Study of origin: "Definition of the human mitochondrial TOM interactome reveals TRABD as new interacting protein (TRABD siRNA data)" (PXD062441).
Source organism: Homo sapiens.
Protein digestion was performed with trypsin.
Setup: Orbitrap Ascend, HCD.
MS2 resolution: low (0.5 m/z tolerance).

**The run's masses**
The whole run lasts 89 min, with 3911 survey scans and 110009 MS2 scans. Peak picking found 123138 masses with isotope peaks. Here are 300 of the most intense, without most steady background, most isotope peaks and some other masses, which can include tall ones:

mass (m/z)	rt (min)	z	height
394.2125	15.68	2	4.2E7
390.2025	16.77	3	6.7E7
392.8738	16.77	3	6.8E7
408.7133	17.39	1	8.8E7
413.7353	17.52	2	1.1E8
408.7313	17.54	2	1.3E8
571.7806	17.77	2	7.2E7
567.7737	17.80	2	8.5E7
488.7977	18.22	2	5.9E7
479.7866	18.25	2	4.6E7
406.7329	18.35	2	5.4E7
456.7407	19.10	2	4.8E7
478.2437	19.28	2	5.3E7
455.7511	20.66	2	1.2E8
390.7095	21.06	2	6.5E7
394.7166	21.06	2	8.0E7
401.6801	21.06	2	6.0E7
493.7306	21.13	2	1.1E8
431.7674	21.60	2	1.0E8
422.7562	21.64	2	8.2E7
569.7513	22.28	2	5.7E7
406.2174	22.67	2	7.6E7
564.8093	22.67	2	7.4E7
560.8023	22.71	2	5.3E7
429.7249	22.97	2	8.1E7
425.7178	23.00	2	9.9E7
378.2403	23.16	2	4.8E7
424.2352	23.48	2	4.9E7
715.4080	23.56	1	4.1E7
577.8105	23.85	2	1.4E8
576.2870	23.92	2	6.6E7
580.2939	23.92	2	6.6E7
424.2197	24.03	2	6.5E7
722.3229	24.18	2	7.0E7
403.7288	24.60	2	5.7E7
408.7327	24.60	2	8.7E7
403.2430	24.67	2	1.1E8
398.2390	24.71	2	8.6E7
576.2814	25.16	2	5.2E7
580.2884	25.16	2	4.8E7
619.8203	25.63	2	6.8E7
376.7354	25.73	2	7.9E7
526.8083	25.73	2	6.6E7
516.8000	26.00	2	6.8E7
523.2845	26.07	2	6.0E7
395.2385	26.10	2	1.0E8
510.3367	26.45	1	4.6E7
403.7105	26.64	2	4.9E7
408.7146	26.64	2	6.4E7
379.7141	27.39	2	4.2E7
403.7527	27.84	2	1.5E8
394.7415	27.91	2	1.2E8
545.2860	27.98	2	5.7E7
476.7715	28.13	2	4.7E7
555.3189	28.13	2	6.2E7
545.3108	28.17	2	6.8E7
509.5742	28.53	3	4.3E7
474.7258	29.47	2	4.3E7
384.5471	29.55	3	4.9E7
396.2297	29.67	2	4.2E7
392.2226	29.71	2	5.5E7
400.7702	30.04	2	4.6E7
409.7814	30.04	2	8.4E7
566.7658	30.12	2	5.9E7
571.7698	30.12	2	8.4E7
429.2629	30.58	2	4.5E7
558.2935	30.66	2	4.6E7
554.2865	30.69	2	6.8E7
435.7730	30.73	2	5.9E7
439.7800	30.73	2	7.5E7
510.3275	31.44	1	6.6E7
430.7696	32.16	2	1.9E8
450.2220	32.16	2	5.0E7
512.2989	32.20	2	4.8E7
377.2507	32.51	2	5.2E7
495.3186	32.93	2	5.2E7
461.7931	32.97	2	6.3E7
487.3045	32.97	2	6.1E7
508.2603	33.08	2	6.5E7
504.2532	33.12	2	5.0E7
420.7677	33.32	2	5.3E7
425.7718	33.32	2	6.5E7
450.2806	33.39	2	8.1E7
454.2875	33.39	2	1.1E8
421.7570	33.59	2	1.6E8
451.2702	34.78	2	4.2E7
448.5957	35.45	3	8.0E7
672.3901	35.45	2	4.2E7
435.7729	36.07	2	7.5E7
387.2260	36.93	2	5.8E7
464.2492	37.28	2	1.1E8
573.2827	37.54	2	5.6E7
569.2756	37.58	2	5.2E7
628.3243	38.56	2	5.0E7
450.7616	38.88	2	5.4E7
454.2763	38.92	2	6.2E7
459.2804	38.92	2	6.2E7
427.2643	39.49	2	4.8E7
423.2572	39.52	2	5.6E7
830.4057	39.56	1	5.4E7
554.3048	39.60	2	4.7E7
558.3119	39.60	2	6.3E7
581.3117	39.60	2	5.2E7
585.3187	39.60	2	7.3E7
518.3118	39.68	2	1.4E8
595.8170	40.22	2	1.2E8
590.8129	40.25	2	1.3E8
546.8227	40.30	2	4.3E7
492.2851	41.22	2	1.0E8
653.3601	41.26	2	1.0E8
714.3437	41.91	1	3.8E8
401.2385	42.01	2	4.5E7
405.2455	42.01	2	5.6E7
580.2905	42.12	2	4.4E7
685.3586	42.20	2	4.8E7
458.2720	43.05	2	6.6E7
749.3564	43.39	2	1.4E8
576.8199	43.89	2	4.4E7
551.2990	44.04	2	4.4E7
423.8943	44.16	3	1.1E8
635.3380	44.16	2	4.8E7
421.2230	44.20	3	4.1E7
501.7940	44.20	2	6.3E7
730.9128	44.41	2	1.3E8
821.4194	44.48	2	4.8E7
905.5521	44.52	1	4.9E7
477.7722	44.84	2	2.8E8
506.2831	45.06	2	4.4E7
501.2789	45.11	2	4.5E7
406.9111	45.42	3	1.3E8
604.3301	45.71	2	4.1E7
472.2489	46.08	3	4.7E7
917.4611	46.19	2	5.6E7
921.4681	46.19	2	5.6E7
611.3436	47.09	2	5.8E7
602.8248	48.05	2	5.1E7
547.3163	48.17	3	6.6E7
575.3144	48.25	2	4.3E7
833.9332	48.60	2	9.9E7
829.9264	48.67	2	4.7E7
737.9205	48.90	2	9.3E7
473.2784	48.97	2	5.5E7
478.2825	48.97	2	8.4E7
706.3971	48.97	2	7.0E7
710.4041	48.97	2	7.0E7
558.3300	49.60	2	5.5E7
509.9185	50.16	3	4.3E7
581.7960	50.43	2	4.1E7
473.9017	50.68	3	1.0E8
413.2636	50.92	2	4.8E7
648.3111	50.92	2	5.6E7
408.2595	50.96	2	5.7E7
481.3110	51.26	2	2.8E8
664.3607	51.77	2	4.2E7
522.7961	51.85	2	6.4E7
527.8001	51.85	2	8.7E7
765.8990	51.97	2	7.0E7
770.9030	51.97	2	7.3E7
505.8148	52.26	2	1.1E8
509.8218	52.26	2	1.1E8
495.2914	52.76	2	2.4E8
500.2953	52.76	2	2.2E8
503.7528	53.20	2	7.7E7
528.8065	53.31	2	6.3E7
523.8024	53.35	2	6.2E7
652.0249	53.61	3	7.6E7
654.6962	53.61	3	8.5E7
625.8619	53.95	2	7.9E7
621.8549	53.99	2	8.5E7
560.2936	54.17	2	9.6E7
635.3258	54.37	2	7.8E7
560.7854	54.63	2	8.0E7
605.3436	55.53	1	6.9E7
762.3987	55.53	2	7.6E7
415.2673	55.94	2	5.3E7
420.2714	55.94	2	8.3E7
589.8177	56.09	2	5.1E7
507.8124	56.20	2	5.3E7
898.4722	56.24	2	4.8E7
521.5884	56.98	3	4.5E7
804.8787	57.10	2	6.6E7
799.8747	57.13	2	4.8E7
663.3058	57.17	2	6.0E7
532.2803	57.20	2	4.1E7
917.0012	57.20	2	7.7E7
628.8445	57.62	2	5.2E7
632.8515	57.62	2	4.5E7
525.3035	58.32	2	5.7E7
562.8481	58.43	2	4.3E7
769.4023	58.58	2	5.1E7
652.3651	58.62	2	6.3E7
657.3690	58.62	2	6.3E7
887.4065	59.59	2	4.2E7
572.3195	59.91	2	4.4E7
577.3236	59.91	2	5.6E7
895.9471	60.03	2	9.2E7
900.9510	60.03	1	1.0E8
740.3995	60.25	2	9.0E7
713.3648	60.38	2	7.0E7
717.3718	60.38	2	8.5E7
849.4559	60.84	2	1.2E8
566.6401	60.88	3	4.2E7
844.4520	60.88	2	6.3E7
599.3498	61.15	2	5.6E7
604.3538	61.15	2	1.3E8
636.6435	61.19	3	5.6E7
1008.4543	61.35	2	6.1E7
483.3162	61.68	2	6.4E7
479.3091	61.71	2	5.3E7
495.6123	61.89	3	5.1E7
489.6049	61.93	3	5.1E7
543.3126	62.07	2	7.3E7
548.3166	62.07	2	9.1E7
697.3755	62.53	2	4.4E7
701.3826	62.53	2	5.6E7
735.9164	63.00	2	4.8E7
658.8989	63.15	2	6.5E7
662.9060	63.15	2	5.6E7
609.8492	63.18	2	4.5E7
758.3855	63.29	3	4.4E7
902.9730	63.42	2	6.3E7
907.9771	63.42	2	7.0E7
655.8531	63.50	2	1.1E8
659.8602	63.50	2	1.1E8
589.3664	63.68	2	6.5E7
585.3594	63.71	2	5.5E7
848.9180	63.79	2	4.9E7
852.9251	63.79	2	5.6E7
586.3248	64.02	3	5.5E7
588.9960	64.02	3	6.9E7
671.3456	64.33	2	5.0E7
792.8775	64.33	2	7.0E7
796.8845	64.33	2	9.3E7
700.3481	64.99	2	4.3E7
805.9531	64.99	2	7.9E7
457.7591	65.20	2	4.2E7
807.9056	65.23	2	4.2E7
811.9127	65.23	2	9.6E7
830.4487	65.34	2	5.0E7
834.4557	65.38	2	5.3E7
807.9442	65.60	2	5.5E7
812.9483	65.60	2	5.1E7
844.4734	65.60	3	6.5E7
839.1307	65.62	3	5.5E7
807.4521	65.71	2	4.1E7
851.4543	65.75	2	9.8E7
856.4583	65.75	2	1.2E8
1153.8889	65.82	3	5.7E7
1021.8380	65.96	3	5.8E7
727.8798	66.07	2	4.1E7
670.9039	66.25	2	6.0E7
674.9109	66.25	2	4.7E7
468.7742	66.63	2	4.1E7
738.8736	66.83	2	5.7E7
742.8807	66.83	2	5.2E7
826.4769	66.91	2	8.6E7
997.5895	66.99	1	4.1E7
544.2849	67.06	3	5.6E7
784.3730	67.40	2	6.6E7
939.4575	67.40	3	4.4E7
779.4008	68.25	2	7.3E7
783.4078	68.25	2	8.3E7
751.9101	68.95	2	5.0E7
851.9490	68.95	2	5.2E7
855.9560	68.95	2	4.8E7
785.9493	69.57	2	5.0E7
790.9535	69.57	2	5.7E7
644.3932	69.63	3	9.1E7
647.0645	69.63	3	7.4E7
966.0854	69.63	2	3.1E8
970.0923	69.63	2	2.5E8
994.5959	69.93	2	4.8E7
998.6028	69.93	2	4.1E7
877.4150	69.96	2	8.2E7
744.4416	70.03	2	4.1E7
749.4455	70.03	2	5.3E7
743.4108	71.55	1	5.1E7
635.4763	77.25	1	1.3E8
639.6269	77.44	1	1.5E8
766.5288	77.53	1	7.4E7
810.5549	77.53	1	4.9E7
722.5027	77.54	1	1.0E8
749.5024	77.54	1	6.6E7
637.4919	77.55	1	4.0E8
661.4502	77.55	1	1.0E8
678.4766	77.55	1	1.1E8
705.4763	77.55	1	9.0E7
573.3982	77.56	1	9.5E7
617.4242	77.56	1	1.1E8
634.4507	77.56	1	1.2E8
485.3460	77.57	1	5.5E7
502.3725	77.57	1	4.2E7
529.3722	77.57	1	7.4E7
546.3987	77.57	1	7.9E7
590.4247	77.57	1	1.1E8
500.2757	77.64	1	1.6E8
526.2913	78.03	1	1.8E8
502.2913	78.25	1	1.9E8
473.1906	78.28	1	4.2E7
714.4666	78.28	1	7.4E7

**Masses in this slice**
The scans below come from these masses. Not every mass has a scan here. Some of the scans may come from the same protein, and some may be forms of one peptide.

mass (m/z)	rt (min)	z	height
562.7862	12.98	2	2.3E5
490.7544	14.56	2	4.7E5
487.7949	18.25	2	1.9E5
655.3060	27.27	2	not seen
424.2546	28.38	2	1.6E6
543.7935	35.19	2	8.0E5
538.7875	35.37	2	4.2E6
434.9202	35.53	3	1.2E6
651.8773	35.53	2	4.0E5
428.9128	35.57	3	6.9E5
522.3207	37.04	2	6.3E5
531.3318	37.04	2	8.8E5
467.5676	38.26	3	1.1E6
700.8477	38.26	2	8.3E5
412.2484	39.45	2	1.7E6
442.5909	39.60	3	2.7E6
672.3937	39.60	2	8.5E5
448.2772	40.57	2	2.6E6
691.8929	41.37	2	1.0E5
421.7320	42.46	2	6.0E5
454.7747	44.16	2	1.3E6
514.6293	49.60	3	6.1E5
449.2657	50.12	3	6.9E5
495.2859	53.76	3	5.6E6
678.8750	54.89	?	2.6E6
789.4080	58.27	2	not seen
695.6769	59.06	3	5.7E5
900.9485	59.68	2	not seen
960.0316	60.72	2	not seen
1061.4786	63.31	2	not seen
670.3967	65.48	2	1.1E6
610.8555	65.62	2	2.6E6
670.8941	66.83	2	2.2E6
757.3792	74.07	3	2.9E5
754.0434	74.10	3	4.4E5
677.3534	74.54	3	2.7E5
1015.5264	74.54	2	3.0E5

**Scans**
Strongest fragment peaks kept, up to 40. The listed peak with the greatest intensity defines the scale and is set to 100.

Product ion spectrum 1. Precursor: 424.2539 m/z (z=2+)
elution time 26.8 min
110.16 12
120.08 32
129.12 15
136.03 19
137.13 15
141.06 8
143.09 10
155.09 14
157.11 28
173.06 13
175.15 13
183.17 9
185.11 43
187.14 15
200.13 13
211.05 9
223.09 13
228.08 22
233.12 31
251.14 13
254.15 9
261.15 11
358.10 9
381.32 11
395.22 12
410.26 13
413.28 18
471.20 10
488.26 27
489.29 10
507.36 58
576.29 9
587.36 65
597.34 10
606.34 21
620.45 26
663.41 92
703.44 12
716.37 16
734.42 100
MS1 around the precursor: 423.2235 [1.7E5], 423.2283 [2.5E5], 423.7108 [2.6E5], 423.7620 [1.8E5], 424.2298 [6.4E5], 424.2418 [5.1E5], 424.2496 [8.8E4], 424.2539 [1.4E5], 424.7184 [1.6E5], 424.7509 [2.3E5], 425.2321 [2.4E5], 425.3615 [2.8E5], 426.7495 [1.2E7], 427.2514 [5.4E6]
Likeliest peptide: INIPPQR(+10)
Confidence: 99%
Lower-ranked matches: nothing close
Protein: Ras GTPase-activating protein-binding protein 1 (G3BP1, Q13283)
Peaks accounted for:
185.11	y1
200.13	a2
211.05	b2-NH3
228.08	b2
254.15	y4++
410.26	y3
507.36	y4
620.45	y5
663.41	b6
734.42	y6

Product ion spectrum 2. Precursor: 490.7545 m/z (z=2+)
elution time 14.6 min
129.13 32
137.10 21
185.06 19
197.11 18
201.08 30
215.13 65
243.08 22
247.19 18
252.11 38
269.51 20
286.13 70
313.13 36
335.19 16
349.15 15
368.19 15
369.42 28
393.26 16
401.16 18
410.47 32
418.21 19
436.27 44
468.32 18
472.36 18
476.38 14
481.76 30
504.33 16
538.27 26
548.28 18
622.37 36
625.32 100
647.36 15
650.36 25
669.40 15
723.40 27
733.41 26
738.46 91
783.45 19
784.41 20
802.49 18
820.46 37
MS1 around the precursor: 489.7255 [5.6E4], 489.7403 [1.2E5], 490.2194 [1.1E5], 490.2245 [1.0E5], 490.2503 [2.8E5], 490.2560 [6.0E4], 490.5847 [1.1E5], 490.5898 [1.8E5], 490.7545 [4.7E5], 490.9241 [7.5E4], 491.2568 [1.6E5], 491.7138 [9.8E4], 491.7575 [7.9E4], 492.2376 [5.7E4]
Likeliest peptide: EIISHDTR(+10)
Confidence: 99%
Lower-ranked matches: nothing close
Protein: NADH-cytochrome b5 reductase 3 (CYB5R3, P00387)
Peaks accounted for:
185.06	y1
215.13	a2
243.08	b2
286.13	y2
313.13	y5++
401.16	y3
481.76	parent-H2O++
538.27	y4
625.32	y5
738.46	y6

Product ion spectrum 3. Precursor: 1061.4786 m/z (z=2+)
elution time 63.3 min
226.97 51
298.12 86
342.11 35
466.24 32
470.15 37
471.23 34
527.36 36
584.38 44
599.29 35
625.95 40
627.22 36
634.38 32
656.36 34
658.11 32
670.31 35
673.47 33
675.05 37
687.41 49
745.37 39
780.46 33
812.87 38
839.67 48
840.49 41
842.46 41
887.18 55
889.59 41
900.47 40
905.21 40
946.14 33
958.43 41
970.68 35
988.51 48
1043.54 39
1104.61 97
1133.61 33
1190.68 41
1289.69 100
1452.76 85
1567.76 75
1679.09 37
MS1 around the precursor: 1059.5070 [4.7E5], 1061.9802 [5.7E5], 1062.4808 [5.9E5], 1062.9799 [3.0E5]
Likeliest peptide: APEAWDYGQGFVNEEMIR(+10)
Confidence: 90%
Lower-ranked matches: nothing close
Protein: NADH-cytochrome b5 reductase 3 (CYB5R3, P00387)
Peaks accounted for:
298.12	b3 or y2
527.36	a5
670.31	b6
687.41	y5
900.47	y7
1104.61	y9
1289.69	y11
1452.76	y12
1567.76	y13

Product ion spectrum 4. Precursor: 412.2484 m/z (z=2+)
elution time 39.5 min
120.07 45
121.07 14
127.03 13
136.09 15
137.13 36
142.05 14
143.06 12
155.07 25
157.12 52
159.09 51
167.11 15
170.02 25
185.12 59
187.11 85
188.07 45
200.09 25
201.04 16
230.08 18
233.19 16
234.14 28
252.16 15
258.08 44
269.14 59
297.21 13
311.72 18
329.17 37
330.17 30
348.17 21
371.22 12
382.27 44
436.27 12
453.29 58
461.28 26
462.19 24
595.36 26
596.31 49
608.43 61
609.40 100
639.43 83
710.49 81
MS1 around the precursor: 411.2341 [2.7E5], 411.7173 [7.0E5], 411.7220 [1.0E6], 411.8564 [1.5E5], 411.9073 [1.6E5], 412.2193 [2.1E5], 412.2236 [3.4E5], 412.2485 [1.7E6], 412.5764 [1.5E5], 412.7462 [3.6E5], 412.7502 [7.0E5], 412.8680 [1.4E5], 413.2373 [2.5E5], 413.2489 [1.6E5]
Likeliest peptide: IAWALNK(+8)
Confidence: 99%
Lower-ranked matches: nothing close
Protein: SR-related and CTD-associated factor 4 (SCAF4, O95104) (or a close relative)
Peaks accounted for:
137.13	y1-H2O
155.07	y1
157.12	a2
159.09	W immonium
167.11	b2-H2O
185.12	b2
252.16	y2-NH3
269.14	y2
371.22	b3
382.27	y3
436.27	y4-NH3
453.29	y4
639.43	y5
710.49	y6

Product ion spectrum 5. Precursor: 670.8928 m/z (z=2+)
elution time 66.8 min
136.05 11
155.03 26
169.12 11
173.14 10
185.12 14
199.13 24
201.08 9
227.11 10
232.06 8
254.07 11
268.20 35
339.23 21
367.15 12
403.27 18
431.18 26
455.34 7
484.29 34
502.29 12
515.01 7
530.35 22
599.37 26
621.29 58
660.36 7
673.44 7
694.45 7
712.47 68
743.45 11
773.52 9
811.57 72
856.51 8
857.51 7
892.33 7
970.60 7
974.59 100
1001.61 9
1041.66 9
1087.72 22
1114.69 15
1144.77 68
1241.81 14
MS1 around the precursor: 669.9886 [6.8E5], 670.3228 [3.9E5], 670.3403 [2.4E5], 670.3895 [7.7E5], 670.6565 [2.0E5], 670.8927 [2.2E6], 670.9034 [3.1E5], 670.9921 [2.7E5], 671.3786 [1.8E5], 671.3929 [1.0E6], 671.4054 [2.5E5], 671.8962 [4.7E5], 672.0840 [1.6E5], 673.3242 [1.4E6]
Likeliest peptide: VPGLYVIDSIVR(+10)
Confidence: 99%
Lower-ranked matches: nothing close
Protein: SR-related and CTD-associated factor 4 (SCAF4, O95104) (or a close relative)
Peaks accounted for:
136.05	Y immonium
169.12	a2
185.12	y1
254.07	b3
339.23	a4
367.15	b4
484.29	y4
502.29	a5
530.35	b5
599.37	y5
621.29	y11++
694.45	y6-H2O
712.47	y6
811.57	y7
857.51	b8
974.59	y8
1087.72	y9
1144.77	y10
1241.81	y11

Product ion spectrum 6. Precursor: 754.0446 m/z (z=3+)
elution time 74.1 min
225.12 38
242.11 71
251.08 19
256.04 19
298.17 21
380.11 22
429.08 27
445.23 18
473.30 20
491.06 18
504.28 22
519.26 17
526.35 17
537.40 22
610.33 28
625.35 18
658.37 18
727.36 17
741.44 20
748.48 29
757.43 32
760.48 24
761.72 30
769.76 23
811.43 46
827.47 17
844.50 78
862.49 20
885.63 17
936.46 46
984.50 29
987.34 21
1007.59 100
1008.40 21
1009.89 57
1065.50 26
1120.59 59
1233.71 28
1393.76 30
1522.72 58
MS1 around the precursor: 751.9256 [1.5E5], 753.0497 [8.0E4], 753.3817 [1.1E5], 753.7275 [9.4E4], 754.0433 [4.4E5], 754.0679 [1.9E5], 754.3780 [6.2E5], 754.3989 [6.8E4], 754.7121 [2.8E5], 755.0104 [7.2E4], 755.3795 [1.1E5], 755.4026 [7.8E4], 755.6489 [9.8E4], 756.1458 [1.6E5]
Likeliest peptide: LQFSYVEC(cam)LLYSFHQLGR
Confidence: 99%
Lower-ranked matches: nothing close
Protein: Apoptosis inhibitor 5 (API5, Q9BZZ5)
Peaks accounted for:
225.12	b2-NH3
242.11	b2
473.30	y4
504.28	y8++
610.33	y5
757.43	y6
761.72	y12++
811.43	y13++
827.47	y7-NH3
844.50	y7
885.63	b14-H2O++
936.46	y15++
1007.59	y8
1008.40	y8 isotope
1009.89	y16++
1065.50	y17-NH3++ or y17-H2O++
1120.59	y9
1233.71	y10
1393.76	y11
1522.72	y12

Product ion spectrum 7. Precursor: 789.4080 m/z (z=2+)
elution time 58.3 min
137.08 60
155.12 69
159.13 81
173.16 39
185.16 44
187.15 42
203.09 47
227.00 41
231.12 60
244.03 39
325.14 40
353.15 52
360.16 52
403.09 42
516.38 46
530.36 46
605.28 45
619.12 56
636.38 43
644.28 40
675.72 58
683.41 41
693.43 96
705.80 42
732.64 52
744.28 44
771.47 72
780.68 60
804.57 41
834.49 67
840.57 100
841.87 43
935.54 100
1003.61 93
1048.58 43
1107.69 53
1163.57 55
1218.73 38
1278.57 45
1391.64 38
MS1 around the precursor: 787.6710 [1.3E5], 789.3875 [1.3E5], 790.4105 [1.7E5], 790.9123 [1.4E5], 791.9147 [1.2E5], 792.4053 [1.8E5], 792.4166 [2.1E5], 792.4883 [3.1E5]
Likeliest peptide: VMETNYFGPVALTK(+8)
Confidence: 99%
Lower-ranked matches: nothing close
Protein: Dehydrogenase/reductase SDR family member 7B (DHRS7B, Q6IAN0)
Peaks accounted for:
137.08	y1-H2O
155.12	y1
203.09	a2
231.12	b2
360.16	b3
636.38	y6
693.43	y7
780.68	parent-H2O++
840.57	y8
1003.61	y9
1218.73	y11

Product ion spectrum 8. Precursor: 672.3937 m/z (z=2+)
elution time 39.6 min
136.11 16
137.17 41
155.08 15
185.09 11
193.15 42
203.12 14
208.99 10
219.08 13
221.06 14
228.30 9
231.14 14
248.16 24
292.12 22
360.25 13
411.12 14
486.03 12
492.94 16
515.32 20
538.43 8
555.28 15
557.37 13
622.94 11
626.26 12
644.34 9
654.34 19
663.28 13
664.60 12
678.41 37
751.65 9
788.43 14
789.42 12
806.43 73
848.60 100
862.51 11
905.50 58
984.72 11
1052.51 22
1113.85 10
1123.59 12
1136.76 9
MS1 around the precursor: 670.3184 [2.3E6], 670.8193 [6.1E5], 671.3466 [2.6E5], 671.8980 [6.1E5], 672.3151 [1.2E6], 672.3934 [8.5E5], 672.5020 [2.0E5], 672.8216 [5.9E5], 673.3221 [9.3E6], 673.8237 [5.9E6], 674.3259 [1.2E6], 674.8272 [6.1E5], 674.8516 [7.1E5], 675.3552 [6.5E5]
Likeliest peptide: VMEK(+8)PSPLLVGR(+10)
Confidence: 99%
Lower-ranked matches: nothing close
Protein: Ras GTPase-activating protein-binding protein 1 (G3BP1, Q13283) (or a close relative)
Peaks accounted for:
185.09	y1
203.12	a2
231.14	b2
360.25	b3
492.94	y9++
557.37	y10++
622.94	y11++
664.60	y6
751.65	y7
848.60	y8
862.51	a8
984.72	y9
1113.85	y10

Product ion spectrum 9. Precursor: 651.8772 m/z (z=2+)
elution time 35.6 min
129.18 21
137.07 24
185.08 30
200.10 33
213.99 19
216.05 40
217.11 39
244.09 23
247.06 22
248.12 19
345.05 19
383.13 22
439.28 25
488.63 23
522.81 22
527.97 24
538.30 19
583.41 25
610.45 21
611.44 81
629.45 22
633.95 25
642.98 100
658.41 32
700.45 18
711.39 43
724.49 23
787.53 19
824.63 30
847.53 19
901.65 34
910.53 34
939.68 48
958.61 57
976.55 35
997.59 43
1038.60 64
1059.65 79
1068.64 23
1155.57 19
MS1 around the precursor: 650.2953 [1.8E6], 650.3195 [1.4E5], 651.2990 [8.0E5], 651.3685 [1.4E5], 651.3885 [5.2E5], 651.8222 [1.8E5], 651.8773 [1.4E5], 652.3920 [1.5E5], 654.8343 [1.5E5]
Likeliest peptide: QK(+8)VDLQSLPTR(+10)
Confidence: 99%
Lower-ranked matches: nothing close
Protein: Protein dpy-30 homolog (DPY30, Q9C005)
Peaks accounted for:
185.08	y1
247.06	b2-H2O
383.13	y3
583.41	y5
642.98	parent-H2O++
711.39	y6
824.63	y7
939.68	y8
1038.60	y9

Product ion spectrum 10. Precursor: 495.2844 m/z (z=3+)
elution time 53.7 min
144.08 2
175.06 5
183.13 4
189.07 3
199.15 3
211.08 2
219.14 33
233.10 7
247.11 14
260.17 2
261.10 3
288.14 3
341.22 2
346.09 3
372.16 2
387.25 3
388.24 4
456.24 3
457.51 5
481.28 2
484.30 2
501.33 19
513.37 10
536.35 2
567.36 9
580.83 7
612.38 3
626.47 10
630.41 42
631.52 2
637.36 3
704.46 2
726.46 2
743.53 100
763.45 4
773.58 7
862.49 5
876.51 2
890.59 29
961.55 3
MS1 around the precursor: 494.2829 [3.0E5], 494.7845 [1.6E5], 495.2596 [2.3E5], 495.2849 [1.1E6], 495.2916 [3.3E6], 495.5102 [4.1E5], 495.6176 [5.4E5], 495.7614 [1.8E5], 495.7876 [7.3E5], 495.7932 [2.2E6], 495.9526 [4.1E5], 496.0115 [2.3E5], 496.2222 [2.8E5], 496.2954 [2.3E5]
Likeliest peptide: LPLAQVSAHPWVR(+10)
Confidence: 90%
Lower-ranked matches: nothing close
Protein: Aurora kinase B (AURKB, Q96GD4)
Peaks accounted for:
183.13	a2
211.08	b2
388.24	y6++
481.28	y8++
536.35	y9-H2O++
567.36	y4
580.83	y10++
637.36	y11++
704.46	y5
763.45	b8-NH3
862.49	y7
961.55	y8

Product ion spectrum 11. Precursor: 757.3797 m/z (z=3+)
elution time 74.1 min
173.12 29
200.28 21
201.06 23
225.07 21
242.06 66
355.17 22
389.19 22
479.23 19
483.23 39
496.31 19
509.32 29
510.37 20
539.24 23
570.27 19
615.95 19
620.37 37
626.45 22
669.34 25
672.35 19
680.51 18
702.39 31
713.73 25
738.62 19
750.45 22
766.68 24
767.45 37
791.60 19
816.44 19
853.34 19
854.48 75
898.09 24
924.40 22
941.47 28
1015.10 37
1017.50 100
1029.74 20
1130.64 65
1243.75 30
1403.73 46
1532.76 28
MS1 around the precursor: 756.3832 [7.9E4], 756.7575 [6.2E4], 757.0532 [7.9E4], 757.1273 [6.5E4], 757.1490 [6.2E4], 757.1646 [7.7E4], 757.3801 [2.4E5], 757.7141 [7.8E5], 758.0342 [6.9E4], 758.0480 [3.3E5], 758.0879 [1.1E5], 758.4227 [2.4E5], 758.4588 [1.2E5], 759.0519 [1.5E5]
Compared with scan 6, the neutral mass is about 10.01 Da heavier. Moved by the same mass: that scan's y4 to 483.23, y5 to 620.37, y6 to 767.45, y7 to 854.48, y8 to 1017.50.
Likeliest peptide: LQFSYVEC(cam)LLYSFHQLGR(+10)
Confidence: 99%
Lower-ranked matches: nothing close
Protein: Apoptosis inhibitor 5 (API5, Q9BZZ5)
Peaks accounted for:
225.07	b2-NH3 or y2-NH3
242.06	y2 or b2
355.17	y3
389.19	b3
483.23	y4
509.32	y8++
620.37	y5
702.39	y11++
750.45	y6-NH3
766.68	y12++
767.45	y6
816.44	y13++
854.48	y7
898.09	y14++
941.47	y15++
1015.10	y16++ or b16++
1017.50	y8
1130.64	y9
1243.75	y10
1403.73	y11
1532.76	y12

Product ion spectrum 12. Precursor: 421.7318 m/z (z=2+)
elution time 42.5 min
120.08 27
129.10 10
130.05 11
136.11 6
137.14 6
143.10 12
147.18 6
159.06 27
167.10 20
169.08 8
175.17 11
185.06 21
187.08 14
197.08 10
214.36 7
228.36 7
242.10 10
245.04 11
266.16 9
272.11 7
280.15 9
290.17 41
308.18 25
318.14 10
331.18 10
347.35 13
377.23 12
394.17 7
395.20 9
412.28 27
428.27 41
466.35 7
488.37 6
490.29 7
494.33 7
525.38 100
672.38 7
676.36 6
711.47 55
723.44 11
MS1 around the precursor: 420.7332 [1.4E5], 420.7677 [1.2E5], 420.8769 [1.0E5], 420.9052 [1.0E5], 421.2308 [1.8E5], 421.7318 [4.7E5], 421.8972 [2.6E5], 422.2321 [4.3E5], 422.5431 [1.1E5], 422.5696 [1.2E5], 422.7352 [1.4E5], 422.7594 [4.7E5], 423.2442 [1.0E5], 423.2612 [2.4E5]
Likeliest peptide: WMAVLGR(+10)
Confidence: 65%
Lower-ranked matches: another sequence or form (prob. 35%)
Protein: FYVE, RhoGEF and PH domain-containing protein 1 (FGD1, P98174), if the peptide is right
Peaks accounted for:
167.10	y1-H2O
185.06	y1
242.10	y2
290.17	a2
318.14	b2
488.37	b4
525.38	y5

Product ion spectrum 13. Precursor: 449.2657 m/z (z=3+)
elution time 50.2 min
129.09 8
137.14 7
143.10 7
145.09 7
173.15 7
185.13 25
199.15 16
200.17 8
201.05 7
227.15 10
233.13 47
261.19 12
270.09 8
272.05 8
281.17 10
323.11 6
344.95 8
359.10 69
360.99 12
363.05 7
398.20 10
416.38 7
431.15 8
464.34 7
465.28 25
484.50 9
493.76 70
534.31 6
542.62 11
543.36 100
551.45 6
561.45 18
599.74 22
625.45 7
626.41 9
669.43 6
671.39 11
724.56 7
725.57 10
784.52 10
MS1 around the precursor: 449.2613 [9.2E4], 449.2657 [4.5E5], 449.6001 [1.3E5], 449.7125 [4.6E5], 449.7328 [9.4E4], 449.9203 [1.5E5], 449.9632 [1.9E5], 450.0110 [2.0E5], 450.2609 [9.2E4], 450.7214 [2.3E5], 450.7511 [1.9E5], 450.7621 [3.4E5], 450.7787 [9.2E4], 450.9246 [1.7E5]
Likeliest peptide: FLVGPDGVPLR(+10)R(+10)
Confidence: 99%
Lower-ranked matches: nothing close
Protein: Glutathione peroxidase 1 (GPX1, P07203)
Peaks accounted for:
185.13	y1
233.13	a2
261.19	b2
281.17	y4++
359.10	y6++
464.34	y3
465.28	y8++
493.76	y9++
534.31	y10-H2O++
543.36	y10++ or y4-H2O
561.45	y4
599.74	y11++

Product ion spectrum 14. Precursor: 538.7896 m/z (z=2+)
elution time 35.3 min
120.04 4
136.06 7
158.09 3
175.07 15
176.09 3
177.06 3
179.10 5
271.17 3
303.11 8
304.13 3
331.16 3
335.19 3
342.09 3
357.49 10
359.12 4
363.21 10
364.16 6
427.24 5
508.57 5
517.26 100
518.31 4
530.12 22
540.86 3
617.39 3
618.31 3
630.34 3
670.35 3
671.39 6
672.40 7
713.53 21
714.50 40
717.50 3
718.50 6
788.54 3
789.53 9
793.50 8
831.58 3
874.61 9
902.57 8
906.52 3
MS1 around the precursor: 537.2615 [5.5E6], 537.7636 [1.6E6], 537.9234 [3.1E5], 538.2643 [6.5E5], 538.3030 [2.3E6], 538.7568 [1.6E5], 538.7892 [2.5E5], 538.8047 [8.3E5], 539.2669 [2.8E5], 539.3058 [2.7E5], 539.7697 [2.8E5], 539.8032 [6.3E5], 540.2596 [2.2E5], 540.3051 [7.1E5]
Likeliest peptide: VAIYSPDGVR
Confidence: 80%
Lower-ranked matches: another sequence or form (prob. 20%)
Protein: Calcium uniporter protein, mitochondrial (MCU, Q8NE86), if the peptide is right
Peaks accounted for:
136.06	Y immonium
158.09	y1-NH3
175.07	y1
331.16	y3
530.12	parent-H2O++
630.34	y6
718.50	a7
793.50	y7
874.61	a9
902.57	b9
906.52	y8

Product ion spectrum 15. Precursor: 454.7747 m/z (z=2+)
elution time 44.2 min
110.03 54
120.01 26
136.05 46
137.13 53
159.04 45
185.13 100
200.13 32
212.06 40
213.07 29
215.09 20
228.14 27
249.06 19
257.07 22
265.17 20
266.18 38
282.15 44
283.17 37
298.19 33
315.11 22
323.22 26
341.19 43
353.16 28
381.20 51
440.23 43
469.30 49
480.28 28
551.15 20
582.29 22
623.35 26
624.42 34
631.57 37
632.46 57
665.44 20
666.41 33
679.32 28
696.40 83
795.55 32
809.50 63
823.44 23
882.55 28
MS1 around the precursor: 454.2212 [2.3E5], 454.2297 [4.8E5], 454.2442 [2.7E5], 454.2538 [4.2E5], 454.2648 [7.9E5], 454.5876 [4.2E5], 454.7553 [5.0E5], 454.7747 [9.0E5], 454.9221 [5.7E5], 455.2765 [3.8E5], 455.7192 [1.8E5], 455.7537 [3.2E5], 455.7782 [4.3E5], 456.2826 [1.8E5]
Likeliest peptide: VLNLWQK(+8)
Confidence: 99%
Lower-ranked matches: nothing close
Protein: SR-related and CTD-associated factor 4 (SCAF4, O95104) (or a close relative)
Peaks accounted for:
137.13	y1-H2O
159.04	W immonium
185.13	a2
265.17	y2-H2O
440.23	b4
469.30	y3
582.29	y4
679.32	y5-NH3
696.40	y5
809.50	y6

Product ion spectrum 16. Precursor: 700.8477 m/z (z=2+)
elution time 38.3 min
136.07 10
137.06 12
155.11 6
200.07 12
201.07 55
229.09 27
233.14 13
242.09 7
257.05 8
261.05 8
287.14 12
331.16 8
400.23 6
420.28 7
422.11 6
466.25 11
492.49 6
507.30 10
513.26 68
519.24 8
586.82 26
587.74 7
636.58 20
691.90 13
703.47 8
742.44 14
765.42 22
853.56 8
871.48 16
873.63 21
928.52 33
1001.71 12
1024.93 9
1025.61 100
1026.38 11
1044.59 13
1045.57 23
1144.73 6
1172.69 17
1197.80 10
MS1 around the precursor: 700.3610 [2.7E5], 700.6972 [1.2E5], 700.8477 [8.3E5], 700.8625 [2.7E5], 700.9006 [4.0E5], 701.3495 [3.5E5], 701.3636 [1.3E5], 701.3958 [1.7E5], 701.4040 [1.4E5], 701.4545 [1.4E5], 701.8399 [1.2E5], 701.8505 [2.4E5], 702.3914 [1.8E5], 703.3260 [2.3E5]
Likeliest peptide: DLFPYEESK(+8)EK(+8)
Confidence: 99%
Lower-ranked matches: nothing close
Protein: Hepatoma-derived growth factor (HDGF, P51858)
Peaks accounted for:
136.07	Y immonium
155.11	y1
201.07	a2
229.09	b2
420.28	y3
507.30	y4
513.26	y8++
586.82	y9++
691.90	parent-H2O++
765.42	y6 or b6
928.52	y7
1025.61	y8
1172.69	y9

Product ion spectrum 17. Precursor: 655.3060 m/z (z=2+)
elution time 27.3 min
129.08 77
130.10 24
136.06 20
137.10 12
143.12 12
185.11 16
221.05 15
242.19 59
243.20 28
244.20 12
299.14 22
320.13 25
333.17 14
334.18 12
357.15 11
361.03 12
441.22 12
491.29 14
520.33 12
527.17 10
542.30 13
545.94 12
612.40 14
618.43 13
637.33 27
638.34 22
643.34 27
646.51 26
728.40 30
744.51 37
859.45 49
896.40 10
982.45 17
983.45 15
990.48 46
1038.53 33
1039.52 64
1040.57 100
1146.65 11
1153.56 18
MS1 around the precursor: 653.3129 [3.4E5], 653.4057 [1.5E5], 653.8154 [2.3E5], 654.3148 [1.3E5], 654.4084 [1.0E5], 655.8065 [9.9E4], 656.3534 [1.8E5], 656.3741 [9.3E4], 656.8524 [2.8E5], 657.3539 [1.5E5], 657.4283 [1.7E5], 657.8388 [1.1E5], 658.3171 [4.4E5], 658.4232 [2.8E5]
Likeliest peptide: YGVMDTTTAQGR(+10)
Confidence: 99%
Lower-ranked matches: nothing close
Protein: Dehydrogenase/reductase SDR family member 7B (DHRS7B, Q6IAN0)
Peaks accounted for:
185.11	y1
221.05	b2
242.19	y2
320.13	b3
441.22	y4
542.30	y5
643.34	y6
646.51	parent-H2O++
744.51	y7
859.45	y8
990.48	y9
1146.65	y11

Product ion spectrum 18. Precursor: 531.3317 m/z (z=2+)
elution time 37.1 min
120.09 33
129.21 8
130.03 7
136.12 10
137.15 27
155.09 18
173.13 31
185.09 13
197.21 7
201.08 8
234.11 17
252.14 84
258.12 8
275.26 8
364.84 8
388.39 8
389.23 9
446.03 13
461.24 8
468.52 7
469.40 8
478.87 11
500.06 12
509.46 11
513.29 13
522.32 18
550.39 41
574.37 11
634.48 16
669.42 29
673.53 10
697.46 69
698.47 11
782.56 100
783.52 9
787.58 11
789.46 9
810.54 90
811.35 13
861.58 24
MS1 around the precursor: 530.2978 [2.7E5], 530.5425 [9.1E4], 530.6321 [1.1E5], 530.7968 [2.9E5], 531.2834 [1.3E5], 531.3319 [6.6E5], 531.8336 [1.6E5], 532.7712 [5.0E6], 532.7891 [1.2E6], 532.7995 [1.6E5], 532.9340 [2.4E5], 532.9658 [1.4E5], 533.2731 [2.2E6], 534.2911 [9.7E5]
Likeliest peptide: R(+10)LAAQFIPK(+8)
Confidence: 99%
Lower-ranked matches: nothing close
Protein: Apoptosis inhibitor 5 (API5, Q9BZZ5)
Peaks accounted for:
120.09	F immonium
137.15	y1-H2O
155.09	y1
252.14	y2
522.32	parent-H2O++
550.39	b5
669.42	a6
697.46	b6
698.47	b6 isotope
782.56	y7
783.52	y7 isotope
810.54	b7
811.35	b7 isotope

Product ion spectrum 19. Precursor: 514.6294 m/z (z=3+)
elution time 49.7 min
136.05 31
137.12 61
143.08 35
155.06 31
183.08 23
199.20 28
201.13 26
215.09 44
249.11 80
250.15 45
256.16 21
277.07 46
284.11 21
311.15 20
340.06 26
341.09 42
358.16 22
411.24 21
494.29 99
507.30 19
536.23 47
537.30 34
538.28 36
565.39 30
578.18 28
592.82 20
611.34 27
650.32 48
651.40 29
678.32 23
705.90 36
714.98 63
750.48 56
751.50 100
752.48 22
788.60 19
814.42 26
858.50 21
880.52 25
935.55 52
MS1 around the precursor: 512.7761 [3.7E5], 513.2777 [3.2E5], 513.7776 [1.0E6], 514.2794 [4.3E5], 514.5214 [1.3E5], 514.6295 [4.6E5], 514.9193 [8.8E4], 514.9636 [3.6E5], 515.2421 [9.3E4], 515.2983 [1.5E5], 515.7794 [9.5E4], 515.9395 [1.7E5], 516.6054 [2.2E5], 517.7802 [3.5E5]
Likeliest peptide: LEDLK(+8)EQLAPLEK(+8)
Confidence: 99%
Lower-ranked matches: nothing close
Protein: Calcium uniporter protein, mitochondrial (MCU, Q8NE86)
Peaks accounted for:
137.12	y1-H2O
155.06	y1
199.20	y3++
215.09	a2
284.11	y2
340.06	y6++ or b3-H2O
358.16	b3
494.29	y4
536.23	y9++
565.39	y5
592.82	y10++
650.32	y11++
678.32	y6
714.98	y12++
935.55	y8

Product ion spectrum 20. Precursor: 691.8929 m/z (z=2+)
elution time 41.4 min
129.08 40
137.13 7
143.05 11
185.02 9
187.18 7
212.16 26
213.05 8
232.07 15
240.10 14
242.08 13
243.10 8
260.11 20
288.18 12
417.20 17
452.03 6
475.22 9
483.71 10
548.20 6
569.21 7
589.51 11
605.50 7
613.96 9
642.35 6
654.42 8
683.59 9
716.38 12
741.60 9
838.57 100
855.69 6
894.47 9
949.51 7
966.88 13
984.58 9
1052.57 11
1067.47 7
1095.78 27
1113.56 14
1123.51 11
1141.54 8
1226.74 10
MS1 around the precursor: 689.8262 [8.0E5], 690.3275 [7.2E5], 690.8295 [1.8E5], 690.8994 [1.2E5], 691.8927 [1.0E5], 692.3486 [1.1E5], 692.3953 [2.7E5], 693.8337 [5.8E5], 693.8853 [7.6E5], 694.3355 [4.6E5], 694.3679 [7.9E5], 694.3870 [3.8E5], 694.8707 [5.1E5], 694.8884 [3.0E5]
Likeliest peptide: (cam)-VMEKPSPLLVGR
Confidence: 80%
Lower-ranked matches: another sequence or form (prob. 20%)
Protein: Ras GTPase-activating protein-binding protein 1 (G3BP1, Q13283) (or a close relative), if the peptide is right
Peaks accounted for:
129.08	a1
232.07	y2
260.11	a2
288.18	b2
417.20	b3
483.71	y9++
548.20	y10++
613.96	y11++
642.35	b5
654.42	y6
741.60	y7
838.57	y8
949.51	y9-NH3
966.88	y9
1052.57	b9
1095.78	y10
1226.74	y11

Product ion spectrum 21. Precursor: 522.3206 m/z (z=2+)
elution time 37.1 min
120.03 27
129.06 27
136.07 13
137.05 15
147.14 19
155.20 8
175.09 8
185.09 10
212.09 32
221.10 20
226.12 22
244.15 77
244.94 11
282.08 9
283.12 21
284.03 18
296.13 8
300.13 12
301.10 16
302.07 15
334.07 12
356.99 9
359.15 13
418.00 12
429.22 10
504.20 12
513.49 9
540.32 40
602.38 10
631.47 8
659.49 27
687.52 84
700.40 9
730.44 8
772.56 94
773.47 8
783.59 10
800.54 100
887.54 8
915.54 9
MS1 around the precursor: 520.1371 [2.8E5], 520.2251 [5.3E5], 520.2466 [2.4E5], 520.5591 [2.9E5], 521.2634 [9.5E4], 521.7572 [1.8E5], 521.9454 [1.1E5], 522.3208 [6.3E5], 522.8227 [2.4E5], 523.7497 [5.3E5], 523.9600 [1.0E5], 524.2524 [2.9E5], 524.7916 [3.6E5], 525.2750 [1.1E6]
Likeliest peptide: RLAAQFIPK
Confidence: 99%
Lower-ranked matches: nothing close
Protein: Apoptosis inhibitor 5 (API5, Q9BZZ5)
Peaks accounted for:
120.03	F immonium
129.06	y1-H2O or a1
147.14	y1
226.12	y2-H2O
244.15	y2
504.20	y4
513.49	parent-H2O++
540.32	b5
687.52	b6
800.54	b7
887.54	y8

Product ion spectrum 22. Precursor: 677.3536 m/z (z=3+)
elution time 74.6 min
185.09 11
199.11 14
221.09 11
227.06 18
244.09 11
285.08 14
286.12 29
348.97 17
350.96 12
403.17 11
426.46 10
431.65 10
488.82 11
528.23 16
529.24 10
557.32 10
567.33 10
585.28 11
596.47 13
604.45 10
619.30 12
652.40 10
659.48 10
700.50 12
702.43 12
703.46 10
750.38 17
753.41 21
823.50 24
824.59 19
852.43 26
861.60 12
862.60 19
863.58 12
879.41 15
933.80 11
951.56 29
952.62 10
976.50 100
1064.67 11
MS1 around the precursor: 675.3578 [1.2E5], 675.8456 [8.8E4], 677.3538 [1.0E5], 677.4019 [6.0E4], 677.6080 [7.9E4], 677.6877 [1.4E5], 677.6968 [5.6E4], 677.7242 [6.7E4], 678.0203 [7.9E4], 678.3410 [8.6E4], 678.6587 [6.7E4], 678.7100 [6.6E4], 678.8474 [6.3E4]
Likeliest peptide: AVITSLLDQIPEMFADTR(+10)
Confidence: 90%
Lower-ranked matches: nothing close
Protein: Protein transport protein Sec24C (SEC24C, P53992)
Peaks accounted for:
185.09	y1
286.12	y2
488.82	y8++
557.32	a6
567.33	b6-H2O or b11-H2O++
585.28	b6
619.30	y5
750.38	y6
823.50	y14++
879.41	y7
976.50	y8

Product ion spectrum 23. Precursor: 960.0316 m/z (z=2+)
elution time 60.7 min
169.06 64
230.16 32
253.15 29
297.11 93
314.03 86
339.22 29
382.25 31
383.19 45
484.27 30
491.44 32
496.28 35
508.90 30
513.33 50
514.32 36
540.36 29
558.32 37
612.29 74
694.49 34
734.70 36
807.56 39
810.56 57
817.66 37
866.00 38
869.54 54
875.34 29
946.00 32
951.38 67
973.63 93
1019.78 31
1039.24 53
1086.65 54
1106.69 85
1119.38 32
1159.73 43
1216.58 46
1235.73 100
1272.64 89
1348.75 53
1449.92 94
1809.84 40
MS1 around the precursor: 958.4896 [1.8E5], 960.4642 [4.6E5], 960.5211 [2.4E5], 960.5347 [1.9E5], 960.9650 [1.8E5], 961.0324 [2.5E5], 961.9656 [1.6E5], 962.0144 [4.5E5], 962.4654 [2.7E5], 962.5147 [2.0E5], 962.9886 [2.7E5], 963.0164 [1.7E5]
Likeliest peptide: STPAITLESPDIK(+8)YPLR(+10)
Confidence: 99%
Lower-ranked matches: nothing close
Protein: NADH-cytochrome b5 reductase 3 (CYB5R3, P00387)
Peaks accounted for:
339.22	b4-H2O
540.36	y4-H2O
558.32	y4
694.49	y5
807.56	y6
817.66	y14++
866.00	y15++
951.38	parent-H2O++
1019.78	y8
1106.69	y9
1235.73	y10
1348.75	y11
1449.92	y12

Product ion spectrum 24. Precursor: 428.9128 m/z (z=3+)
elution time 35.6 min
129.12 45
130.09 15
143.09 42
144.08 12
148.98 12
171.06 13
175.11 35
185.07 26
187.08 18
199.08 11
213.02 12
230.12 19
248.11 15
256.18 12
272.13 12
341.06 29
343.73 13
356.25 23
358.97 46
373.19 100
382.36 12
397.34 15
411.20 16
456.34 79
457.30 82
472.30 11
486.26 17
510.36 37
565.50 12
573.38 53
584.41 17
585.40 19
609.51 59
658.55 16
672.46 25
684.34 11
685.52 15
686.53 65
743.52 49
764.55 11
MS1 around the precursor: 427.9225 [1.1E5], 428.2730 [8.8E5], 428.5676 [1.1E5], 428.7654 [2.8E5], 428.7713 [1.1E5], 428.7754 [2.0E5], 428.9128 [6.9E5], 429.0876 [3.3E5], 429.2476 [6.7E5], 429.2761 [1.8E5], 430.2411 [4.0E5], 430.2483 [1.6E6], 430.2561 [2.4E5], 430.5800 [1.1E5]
Likeliest peptide: QKVDLQSLPTR
Confidence: 99%
Lower-ranked matches: nothing close
Protein: Protein dpy-30 homolog (DPY30, Q9C005)
Peaks accounted for:
129.12	b2++
175.11	y1
187.08	y3++
356.25	b3
373.19	y3
486.26	y4
573.38	y5
584.41	b5

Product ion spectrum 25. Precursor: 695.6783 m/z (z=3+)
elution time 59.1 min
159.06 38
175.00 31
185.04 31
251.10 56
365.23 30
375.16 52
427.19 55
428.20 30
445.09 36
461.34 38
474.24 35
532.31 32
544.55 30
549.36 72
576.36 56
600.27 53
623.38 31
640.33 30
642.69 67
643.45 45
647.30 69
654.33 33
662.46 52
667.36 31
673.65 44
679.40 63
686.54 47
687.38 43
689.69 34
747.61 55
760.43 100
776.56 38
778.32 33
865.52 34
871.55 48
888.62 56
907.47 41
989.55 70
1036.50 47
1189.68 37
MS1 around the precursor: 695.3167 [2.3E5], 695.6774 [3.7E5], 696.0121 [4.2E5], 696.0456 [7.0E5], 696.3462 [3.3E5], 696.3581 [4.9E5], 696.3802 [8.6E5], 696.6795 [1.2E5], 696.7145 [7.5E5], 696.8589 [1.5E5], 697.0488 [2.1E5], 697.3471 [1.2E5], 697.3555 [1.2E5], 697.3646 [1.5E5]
Likeliest peptide: IHNLALNC(cam)C(cam)TQLADLYR(+10)
Confidence: 99%
Lower-ranked matches: nothing close
Protein: Protein transport protein Sec24C (SEC24C, P53992)
Peaks accounted for:
185.04	y1
251.10	b2
365.23	b3
461.34	y3
549.36	b5
576.36	y4
647.30	y5
662.46	b6
689.69	parent-H2O+++
760.43	y6
776.56	b7
888.62	y7
989.55	y8

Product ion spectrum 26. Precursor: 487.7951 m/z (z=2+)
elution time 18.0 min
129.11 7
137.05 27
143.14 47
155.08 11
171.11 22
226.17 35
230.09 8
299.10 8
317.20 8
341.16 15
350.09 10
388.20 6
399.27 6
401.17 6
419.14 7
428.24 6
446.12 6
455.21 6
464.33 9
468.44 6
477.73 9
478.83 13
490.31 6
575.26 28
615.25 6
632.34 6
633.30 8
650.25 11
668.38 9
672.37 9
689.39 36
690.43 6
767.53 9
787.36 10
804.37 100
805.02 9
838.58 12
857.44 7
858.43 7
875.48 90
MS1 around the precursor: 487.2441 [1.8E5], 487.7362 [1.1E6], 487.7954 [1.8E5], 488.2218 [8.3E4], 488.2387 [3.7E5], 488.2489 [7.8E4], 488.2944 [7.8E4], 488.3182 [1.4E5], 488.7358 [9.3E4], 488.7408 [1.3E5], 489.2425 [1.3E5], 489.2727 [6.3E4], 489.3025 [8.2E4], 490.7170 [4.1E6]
Likeliest peptide: K(+8)AVAEELAK(+8)
Confidence: 90%
Lower-ranked matches: nothing close
Protein: FAST kinase domain-containing protein 4 (TBRG4, Q969Z0)
Peaks accounted for:
137.05	y1-H2O
155.08	y1
226.17	y2
299.10	y5++
468.44	y4
478.83	parent-H2O++
490.31	b5-NH3
650.25	y6-H2O
668.38	y6
767.53	y7
838.58	y8

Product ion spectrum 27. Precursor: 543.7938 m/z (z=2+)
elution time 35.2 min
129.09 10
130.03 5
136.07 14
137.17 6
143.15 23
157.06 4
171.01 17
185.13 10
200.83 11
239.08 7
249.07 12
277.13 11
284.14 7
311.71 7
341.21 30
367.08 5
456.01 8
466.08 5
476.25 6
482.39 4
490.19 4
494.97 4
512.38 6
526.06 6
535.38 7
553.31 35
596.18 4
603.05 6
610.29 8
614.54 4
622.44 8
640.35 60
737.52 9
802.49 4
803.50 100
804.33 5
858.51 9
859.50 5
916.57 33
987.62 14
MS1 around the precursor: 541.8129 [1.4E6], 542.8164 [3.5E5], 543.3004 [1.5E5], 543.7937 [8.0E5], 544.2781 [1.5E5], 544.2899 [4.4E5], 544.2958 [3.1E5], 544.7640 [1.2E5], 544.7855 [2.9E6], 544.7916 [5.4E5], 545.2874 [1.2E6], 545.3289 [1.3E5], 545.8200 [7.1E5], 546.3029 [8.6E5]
Likeliest peptide: VAIYSPDGVR(+10)
Confidence: 99%
Lower-ranked matches: nothing close
Protein: Calcium uniporter protein, mitochondrial (MCU, Q8NE86)
Peaks accounted for:
136.07	Y immonium
143.15	a2
171.01	b2
185.13	y1
277.13	y5++
311.71	y6-H2O++
341.21	y3
456.01	y4
553.31	y5
622.44	y6-H2O
640.35	y6
803.50	y7 or b8
916.57	y8
987.62	y9

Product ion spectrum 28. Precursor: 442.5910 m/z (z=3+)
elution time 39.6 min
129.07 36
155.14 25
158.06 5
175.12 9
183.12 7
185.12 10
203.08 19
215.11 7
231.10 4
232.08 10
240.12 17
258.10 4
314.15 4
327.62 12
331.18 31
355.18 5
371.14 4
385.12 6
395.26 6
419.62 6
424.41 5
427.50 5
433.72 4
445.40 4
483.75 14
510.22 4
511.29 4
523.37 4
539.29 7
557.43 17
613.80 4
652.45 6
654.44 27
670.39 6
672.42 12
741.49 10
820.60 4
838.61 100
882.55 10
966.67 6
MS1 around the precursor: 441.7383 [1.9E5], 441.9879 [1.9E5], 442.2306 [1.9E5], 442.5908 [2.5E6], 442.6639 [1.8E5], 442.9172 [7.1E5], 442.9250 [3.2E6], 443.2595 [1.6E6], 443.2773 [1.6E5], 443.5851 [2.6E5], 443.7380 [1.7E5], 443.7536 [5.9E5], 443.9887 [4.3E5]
Against scan 8, this peptide measures about 18.02 Da lighter. Recurring here: scan 8's b2. Shifted by that mass, divided by the ion's charge: scan 8's y9 to 966.67, y9++ to 483.75, y11++ to 613.80.
Likeliest peptide: VMEKPSPLLVGR
Confidence: 99%
Lower-ranked matches: nothing close
Protein: Ras GTPase-activating protein-binding protein 1 (G3BP1, Q13283) (or a close relative)
Peaks accounted for:
158.06	y1-NH3
175.12	y1
203.08	a2
215.11	y2-NH3
231.10	b2
232.08	y2
314.15	y3-NH3
327.62	y6++ or b6-H2O++
331.18	y3
371.14	y7++
483.75	y9++
557.43	y5
613.80	y11++
654.44	y6
672.42	b6
741.49	y7
820.60	y8-H2O
838.61	y8
882.55	b8
966.67	y9

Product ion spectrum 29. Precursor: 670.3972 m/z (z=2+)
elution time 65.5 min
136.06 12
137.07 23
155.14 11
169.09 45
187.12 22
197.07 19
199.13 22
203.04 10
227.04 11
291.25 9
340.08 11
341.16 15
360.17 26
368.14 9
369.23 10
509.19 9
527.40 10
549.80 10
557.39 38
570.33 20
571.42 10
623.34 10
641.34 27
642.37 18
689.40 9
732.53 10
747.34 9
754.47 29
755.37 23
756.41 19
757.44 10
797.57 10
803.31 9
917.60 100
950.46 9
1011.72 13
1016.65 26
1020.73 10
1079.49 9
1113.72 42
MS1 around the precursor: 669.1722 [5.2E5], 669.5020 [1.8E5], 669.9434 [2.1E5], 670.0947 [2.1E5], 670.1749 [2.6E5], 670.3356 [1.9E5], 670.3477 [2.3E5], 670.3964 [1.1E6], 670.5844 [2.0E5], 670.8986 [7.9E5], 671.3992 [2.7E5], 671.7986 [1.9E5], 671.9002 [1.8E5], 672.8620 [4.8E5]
Likeliest peptide: LLPVYLNC(cam)VLK(+8)
Confidence: 99%
Lower-ranked matches: nothing close
Protein: Protein transport protein Sec24C (SEC24C, P53992)
Peaks accounted for:
136.06	Y immonium
137.07	y1-H2O
155.14	y1
199.13	a2
227.04	b2
509.19	y4-H2O or y8++
527.40	y4
557.39	y9++
641.34	y5
754.47	y6
917.60	y7
1016.65	y8
1113.72	y9

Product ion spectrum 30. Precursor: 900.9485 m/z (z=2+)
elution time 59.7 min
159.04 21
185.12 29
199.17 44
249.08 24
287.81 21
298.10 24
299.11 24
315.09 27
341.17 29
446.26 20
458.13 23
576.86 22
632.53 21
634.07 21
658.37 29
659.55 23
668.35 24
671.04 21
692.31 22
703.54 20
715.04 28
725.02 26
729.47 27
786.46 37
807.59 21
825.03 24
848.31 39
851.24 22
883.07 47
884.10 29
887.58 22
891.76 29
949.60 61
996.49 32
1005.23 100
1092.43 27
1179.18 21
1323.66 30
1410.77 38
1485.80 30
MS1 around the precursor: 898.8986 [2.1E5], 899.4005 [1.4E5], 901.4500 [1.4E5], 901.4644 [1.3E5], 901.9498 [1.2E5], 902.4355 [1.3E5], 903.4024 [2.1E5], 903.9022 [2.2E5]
Likeliest peptide: YLNSGGFIGYAPYVNR(+10)
Confidence: 98%
Lower-ranked matches: nothing close
Protein: Procollagen-lysine,2-oxoglutarate 5-dioxygenase 2 (PLOD2, O00469)
Peaks accounted for:
185.12	y1
249.08	a2
299.11	y2
634.07	y11++
658.37	y5
729.47	y6
891.76	parent-H2O++
949.60	y8
1323.66	y12
1410.77	y13
1485.80	b14-NH3

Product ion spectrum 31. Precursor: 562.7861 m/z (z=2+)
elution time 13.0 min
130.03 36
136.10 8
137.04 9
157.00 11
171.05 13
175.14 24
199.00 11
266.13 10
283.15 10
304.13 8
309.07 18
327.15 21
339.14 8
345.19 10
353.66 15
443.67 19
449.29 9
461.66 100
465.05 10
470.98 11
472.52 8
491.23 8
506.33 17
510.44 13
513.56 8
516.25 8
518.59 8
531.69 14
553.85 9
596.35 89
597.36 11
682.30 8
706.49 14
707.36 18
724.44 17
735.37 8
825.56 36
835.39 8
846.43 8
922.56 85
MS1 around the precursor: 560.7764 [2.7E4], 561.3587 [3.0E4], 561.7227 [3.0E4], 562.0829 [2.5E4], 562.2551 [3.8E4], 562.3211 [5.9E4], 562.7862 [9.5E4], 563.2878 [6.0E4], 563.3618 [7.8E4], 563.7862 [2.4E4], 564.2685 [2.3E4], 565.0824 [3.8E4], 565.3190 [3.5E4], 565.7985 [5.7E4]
Likeliest peptide: TTPTQPSEQK(+8)
Confidence: 99%
Lower-ranked matches: nothing close
Protein: SR-related and CTD-associated factor 4 (SCAF4, O95104)
Peaks accounted for:
175.14	a2
266.13	y2-NH3
283.15	y2
461.66	y8++
553.85	parent-H2O++
596.35	y5
597.36	y5 isotope
707.36	y6-NH3
724.44	y6
825.56	y7
922.56	y8

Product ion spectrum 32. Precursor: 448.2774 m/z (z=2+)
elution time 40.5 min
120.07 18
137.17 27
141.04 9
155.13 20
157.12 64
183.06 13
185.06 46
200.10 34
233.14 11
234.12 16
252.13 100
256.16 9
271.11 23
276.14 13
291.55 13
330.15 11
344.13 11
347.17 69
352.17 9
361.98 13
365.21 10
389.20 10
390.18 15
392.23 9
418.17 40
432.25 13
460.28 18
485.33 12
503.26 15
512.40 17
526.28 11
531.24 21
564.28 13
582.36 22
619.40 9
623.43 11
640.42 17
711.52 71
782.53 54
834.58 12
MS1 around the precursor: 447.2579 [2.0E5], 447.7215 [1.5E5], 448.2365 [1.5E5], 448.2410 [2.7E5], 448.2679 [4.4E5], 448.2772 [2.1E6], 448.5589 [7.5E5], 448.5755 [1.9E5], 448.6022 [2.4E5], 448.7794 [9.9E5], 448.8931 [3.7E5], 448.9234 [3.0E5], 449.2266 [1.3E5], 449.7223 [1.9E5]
Against scan 18, the neutral mass is about 166.11 Da lighter. The peaks in common include scan 18's y1, y2 and y7. Moved by the same mass: scan 18's b6 to 531.24 (b5 here).
Likeliest peptide: LAAQFIPK(+8)
Confidence: 99%
Lower-ranked matches: nothing close
Protein: Apoptosis inhibitor 5 (API5, Q9BZZ5)
Peaks accounted for:
120.07	F immonium
137.17	y1-H2O
155.13	y1
157.12	a2
185.06	b2
234.12	y2-H2O
252.13	y2
256.16	b3
347.17	y3-H2O
365.21	y3
512.40	y4
531.24	b5
623.43	y5-NH3
640.42	y5
711.52	y6
782.53	y7

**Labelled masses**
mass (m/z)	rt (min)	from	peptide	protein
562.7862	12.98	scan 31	TTPTQPSEQK(+8)	SCAF4
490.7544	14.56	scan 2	EIISHDTR(+10)	CYB5R3
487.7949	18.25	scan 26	K(+8)AVAEELAK(+8)	TBRG4
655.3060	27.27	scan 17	YGVMDTTTAQGR(+10)	DHRS7B
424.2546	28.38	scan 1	INIPPQR(+10)	G3BP1
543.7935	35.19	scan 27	VAIYSPDGVR(+10)	MCU
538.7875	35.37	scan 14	VAIYSPDGVR (uncertain)	MCU, if the peptide is right
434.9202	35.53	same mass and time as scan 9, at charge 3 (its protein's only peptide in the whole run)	QK(+8)VDLQSLPTR(+10)	DPY30 (rests on one peptide)
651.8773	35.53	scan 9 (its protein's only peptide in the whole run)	QK(+8)VDLQSLPTR(+10)	DPY30 (rests on one peptide)
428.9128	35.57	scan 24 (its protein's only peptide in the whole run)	QKVDLQSLPTR	DPY30 (rests on one peptide)
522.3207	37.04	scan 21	RLAAQFIPK	API5
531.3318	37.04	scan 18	R(+10)LAAQFIPK(+8)	API5
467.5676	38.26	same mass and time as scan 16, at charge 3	DLFPYEESK(+8)EK(+8)	HDGF
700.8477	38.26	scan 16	DLFPYEESK(+8)EK(+8)	HDGF
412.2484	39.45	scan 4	IAWALNK(+8)	SCAF4 (or a close relative)
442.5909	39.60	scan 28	VMEKPSPLLVGR	G3BP1 (or a close relative)
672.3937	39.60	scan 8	VMEK(+8)PSPLLVGR(+10)	G3BP1 (or a close relative)
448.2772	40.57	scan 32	LAAQFIPK(+8)	API5
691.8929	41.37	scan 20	(cam)-VMEKPSPLLVGR (uncertain)	G3BP1 (or a close relative), if the peptide is right
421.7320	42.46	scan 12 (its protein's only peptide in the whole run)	WMAVLGR(+10) (uncertain)	FGD1, if the peptide is right (rests on one peptide)
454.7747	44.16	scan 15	VLNLWQK(+8)	SCAF4 (or a close relative)
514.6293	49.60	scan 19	LEDLK(+8)EQLAPLEK(+8)	MCU
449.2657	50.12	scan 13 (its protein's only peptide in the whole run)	FLVGPDGVPLR(+10)R(+10)	GPX1 (rests on one peptide)
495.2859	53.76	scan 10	LPLAQVSAHPWVR(+10)	AURKB
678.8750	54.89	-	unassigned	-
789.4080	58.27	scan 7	VMETNYFGPVALTK(+8)	DHRS7B
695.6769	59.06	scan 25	IHNLALNC(cam)C(cam)TQLADLYR(+10)	SEC24C
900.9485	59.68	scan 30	YLNSGGFIGYAPYVNR(+10)	PLOD2
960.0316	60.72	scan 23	STPAITLESPDIK(+8)YPLR(+10)	CYB5R3
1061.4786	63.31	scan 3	APEAWDYGQGFVNEEMIR(+10)	CYB5R3
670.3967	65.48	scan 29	LLPVYLNC(cam)VLK(+8)	SEC24C
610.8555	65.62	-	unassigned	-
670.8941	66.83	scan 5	VPGLYVIDSIVR(+10)	SCAF4 (or a close relative)
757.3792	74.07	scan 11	LQFSYVEC(cam)LLYSFHQLGR(+10)	API5
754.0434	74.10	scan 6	LQFSYVEC(cam)LLYSFHQLGR	API5
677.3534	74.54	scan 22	AVITSLLDQIPEMFADTR(+10)	SEC24C
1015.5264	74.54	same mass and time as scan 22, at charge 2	AVITSLLDQIPEMFADTR(+10)	SEC24C

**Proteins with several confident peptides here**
- Scans 1, 8 and 28: 2 peptides of Ras GTPase-activating protein-binding protein 1 (G3BP1, Q13283). These scans cover residues 2-13 and 308-314 of its 466 residues. 1 of the peptides could also come from a close relative. Scan 20 may belong here too.
- Scans 2, 3 and 23: 3 peptides of NADH-cytochrome b5 reductase 3 (CYB5R3, P00387). These scans cover residues 30-46, 51-58 and 242-259 of its 301 residues.
- Scans 4, 5, 15 and 31: 4 peptides of SR-related and CTD-associated factor 4 (SCAF4, O95104). These scans cover residues 60-71, 113-119, 236-245 and 577-583 of its 1147 residues. 3 of the peptides could also come from a close relative.
- Scans 6, 11, 18, 21 and 32: 3 peptides of Apoptosis inhibitor 5 (API5, Q9BZZ5). These scans cover residues 43-51 and 338-355 of its 524 residues.
- Scans 7 and 17: 2 peptides of Dehydrogenase/reductase SDR family member 7B (DHRS7B, Q6IAN0). These scans cover residues 162-175 and 256-267 of its 325 residues.
- Scans 19 and 27: 2 peptides of Calcium uniporter protein, mitochondrial (MCU, Q8NE86). These scans cover residues 125-134 and 207-219 of its 351 residues. Scan 14 may belong here too.
- Scans 22, 25 and 29: 3 peptides of Protein transport protein Sec24C (SEC24C, P53992). These scans cover residues 596-613, 824-840 and 903-913 of its 1094 residues.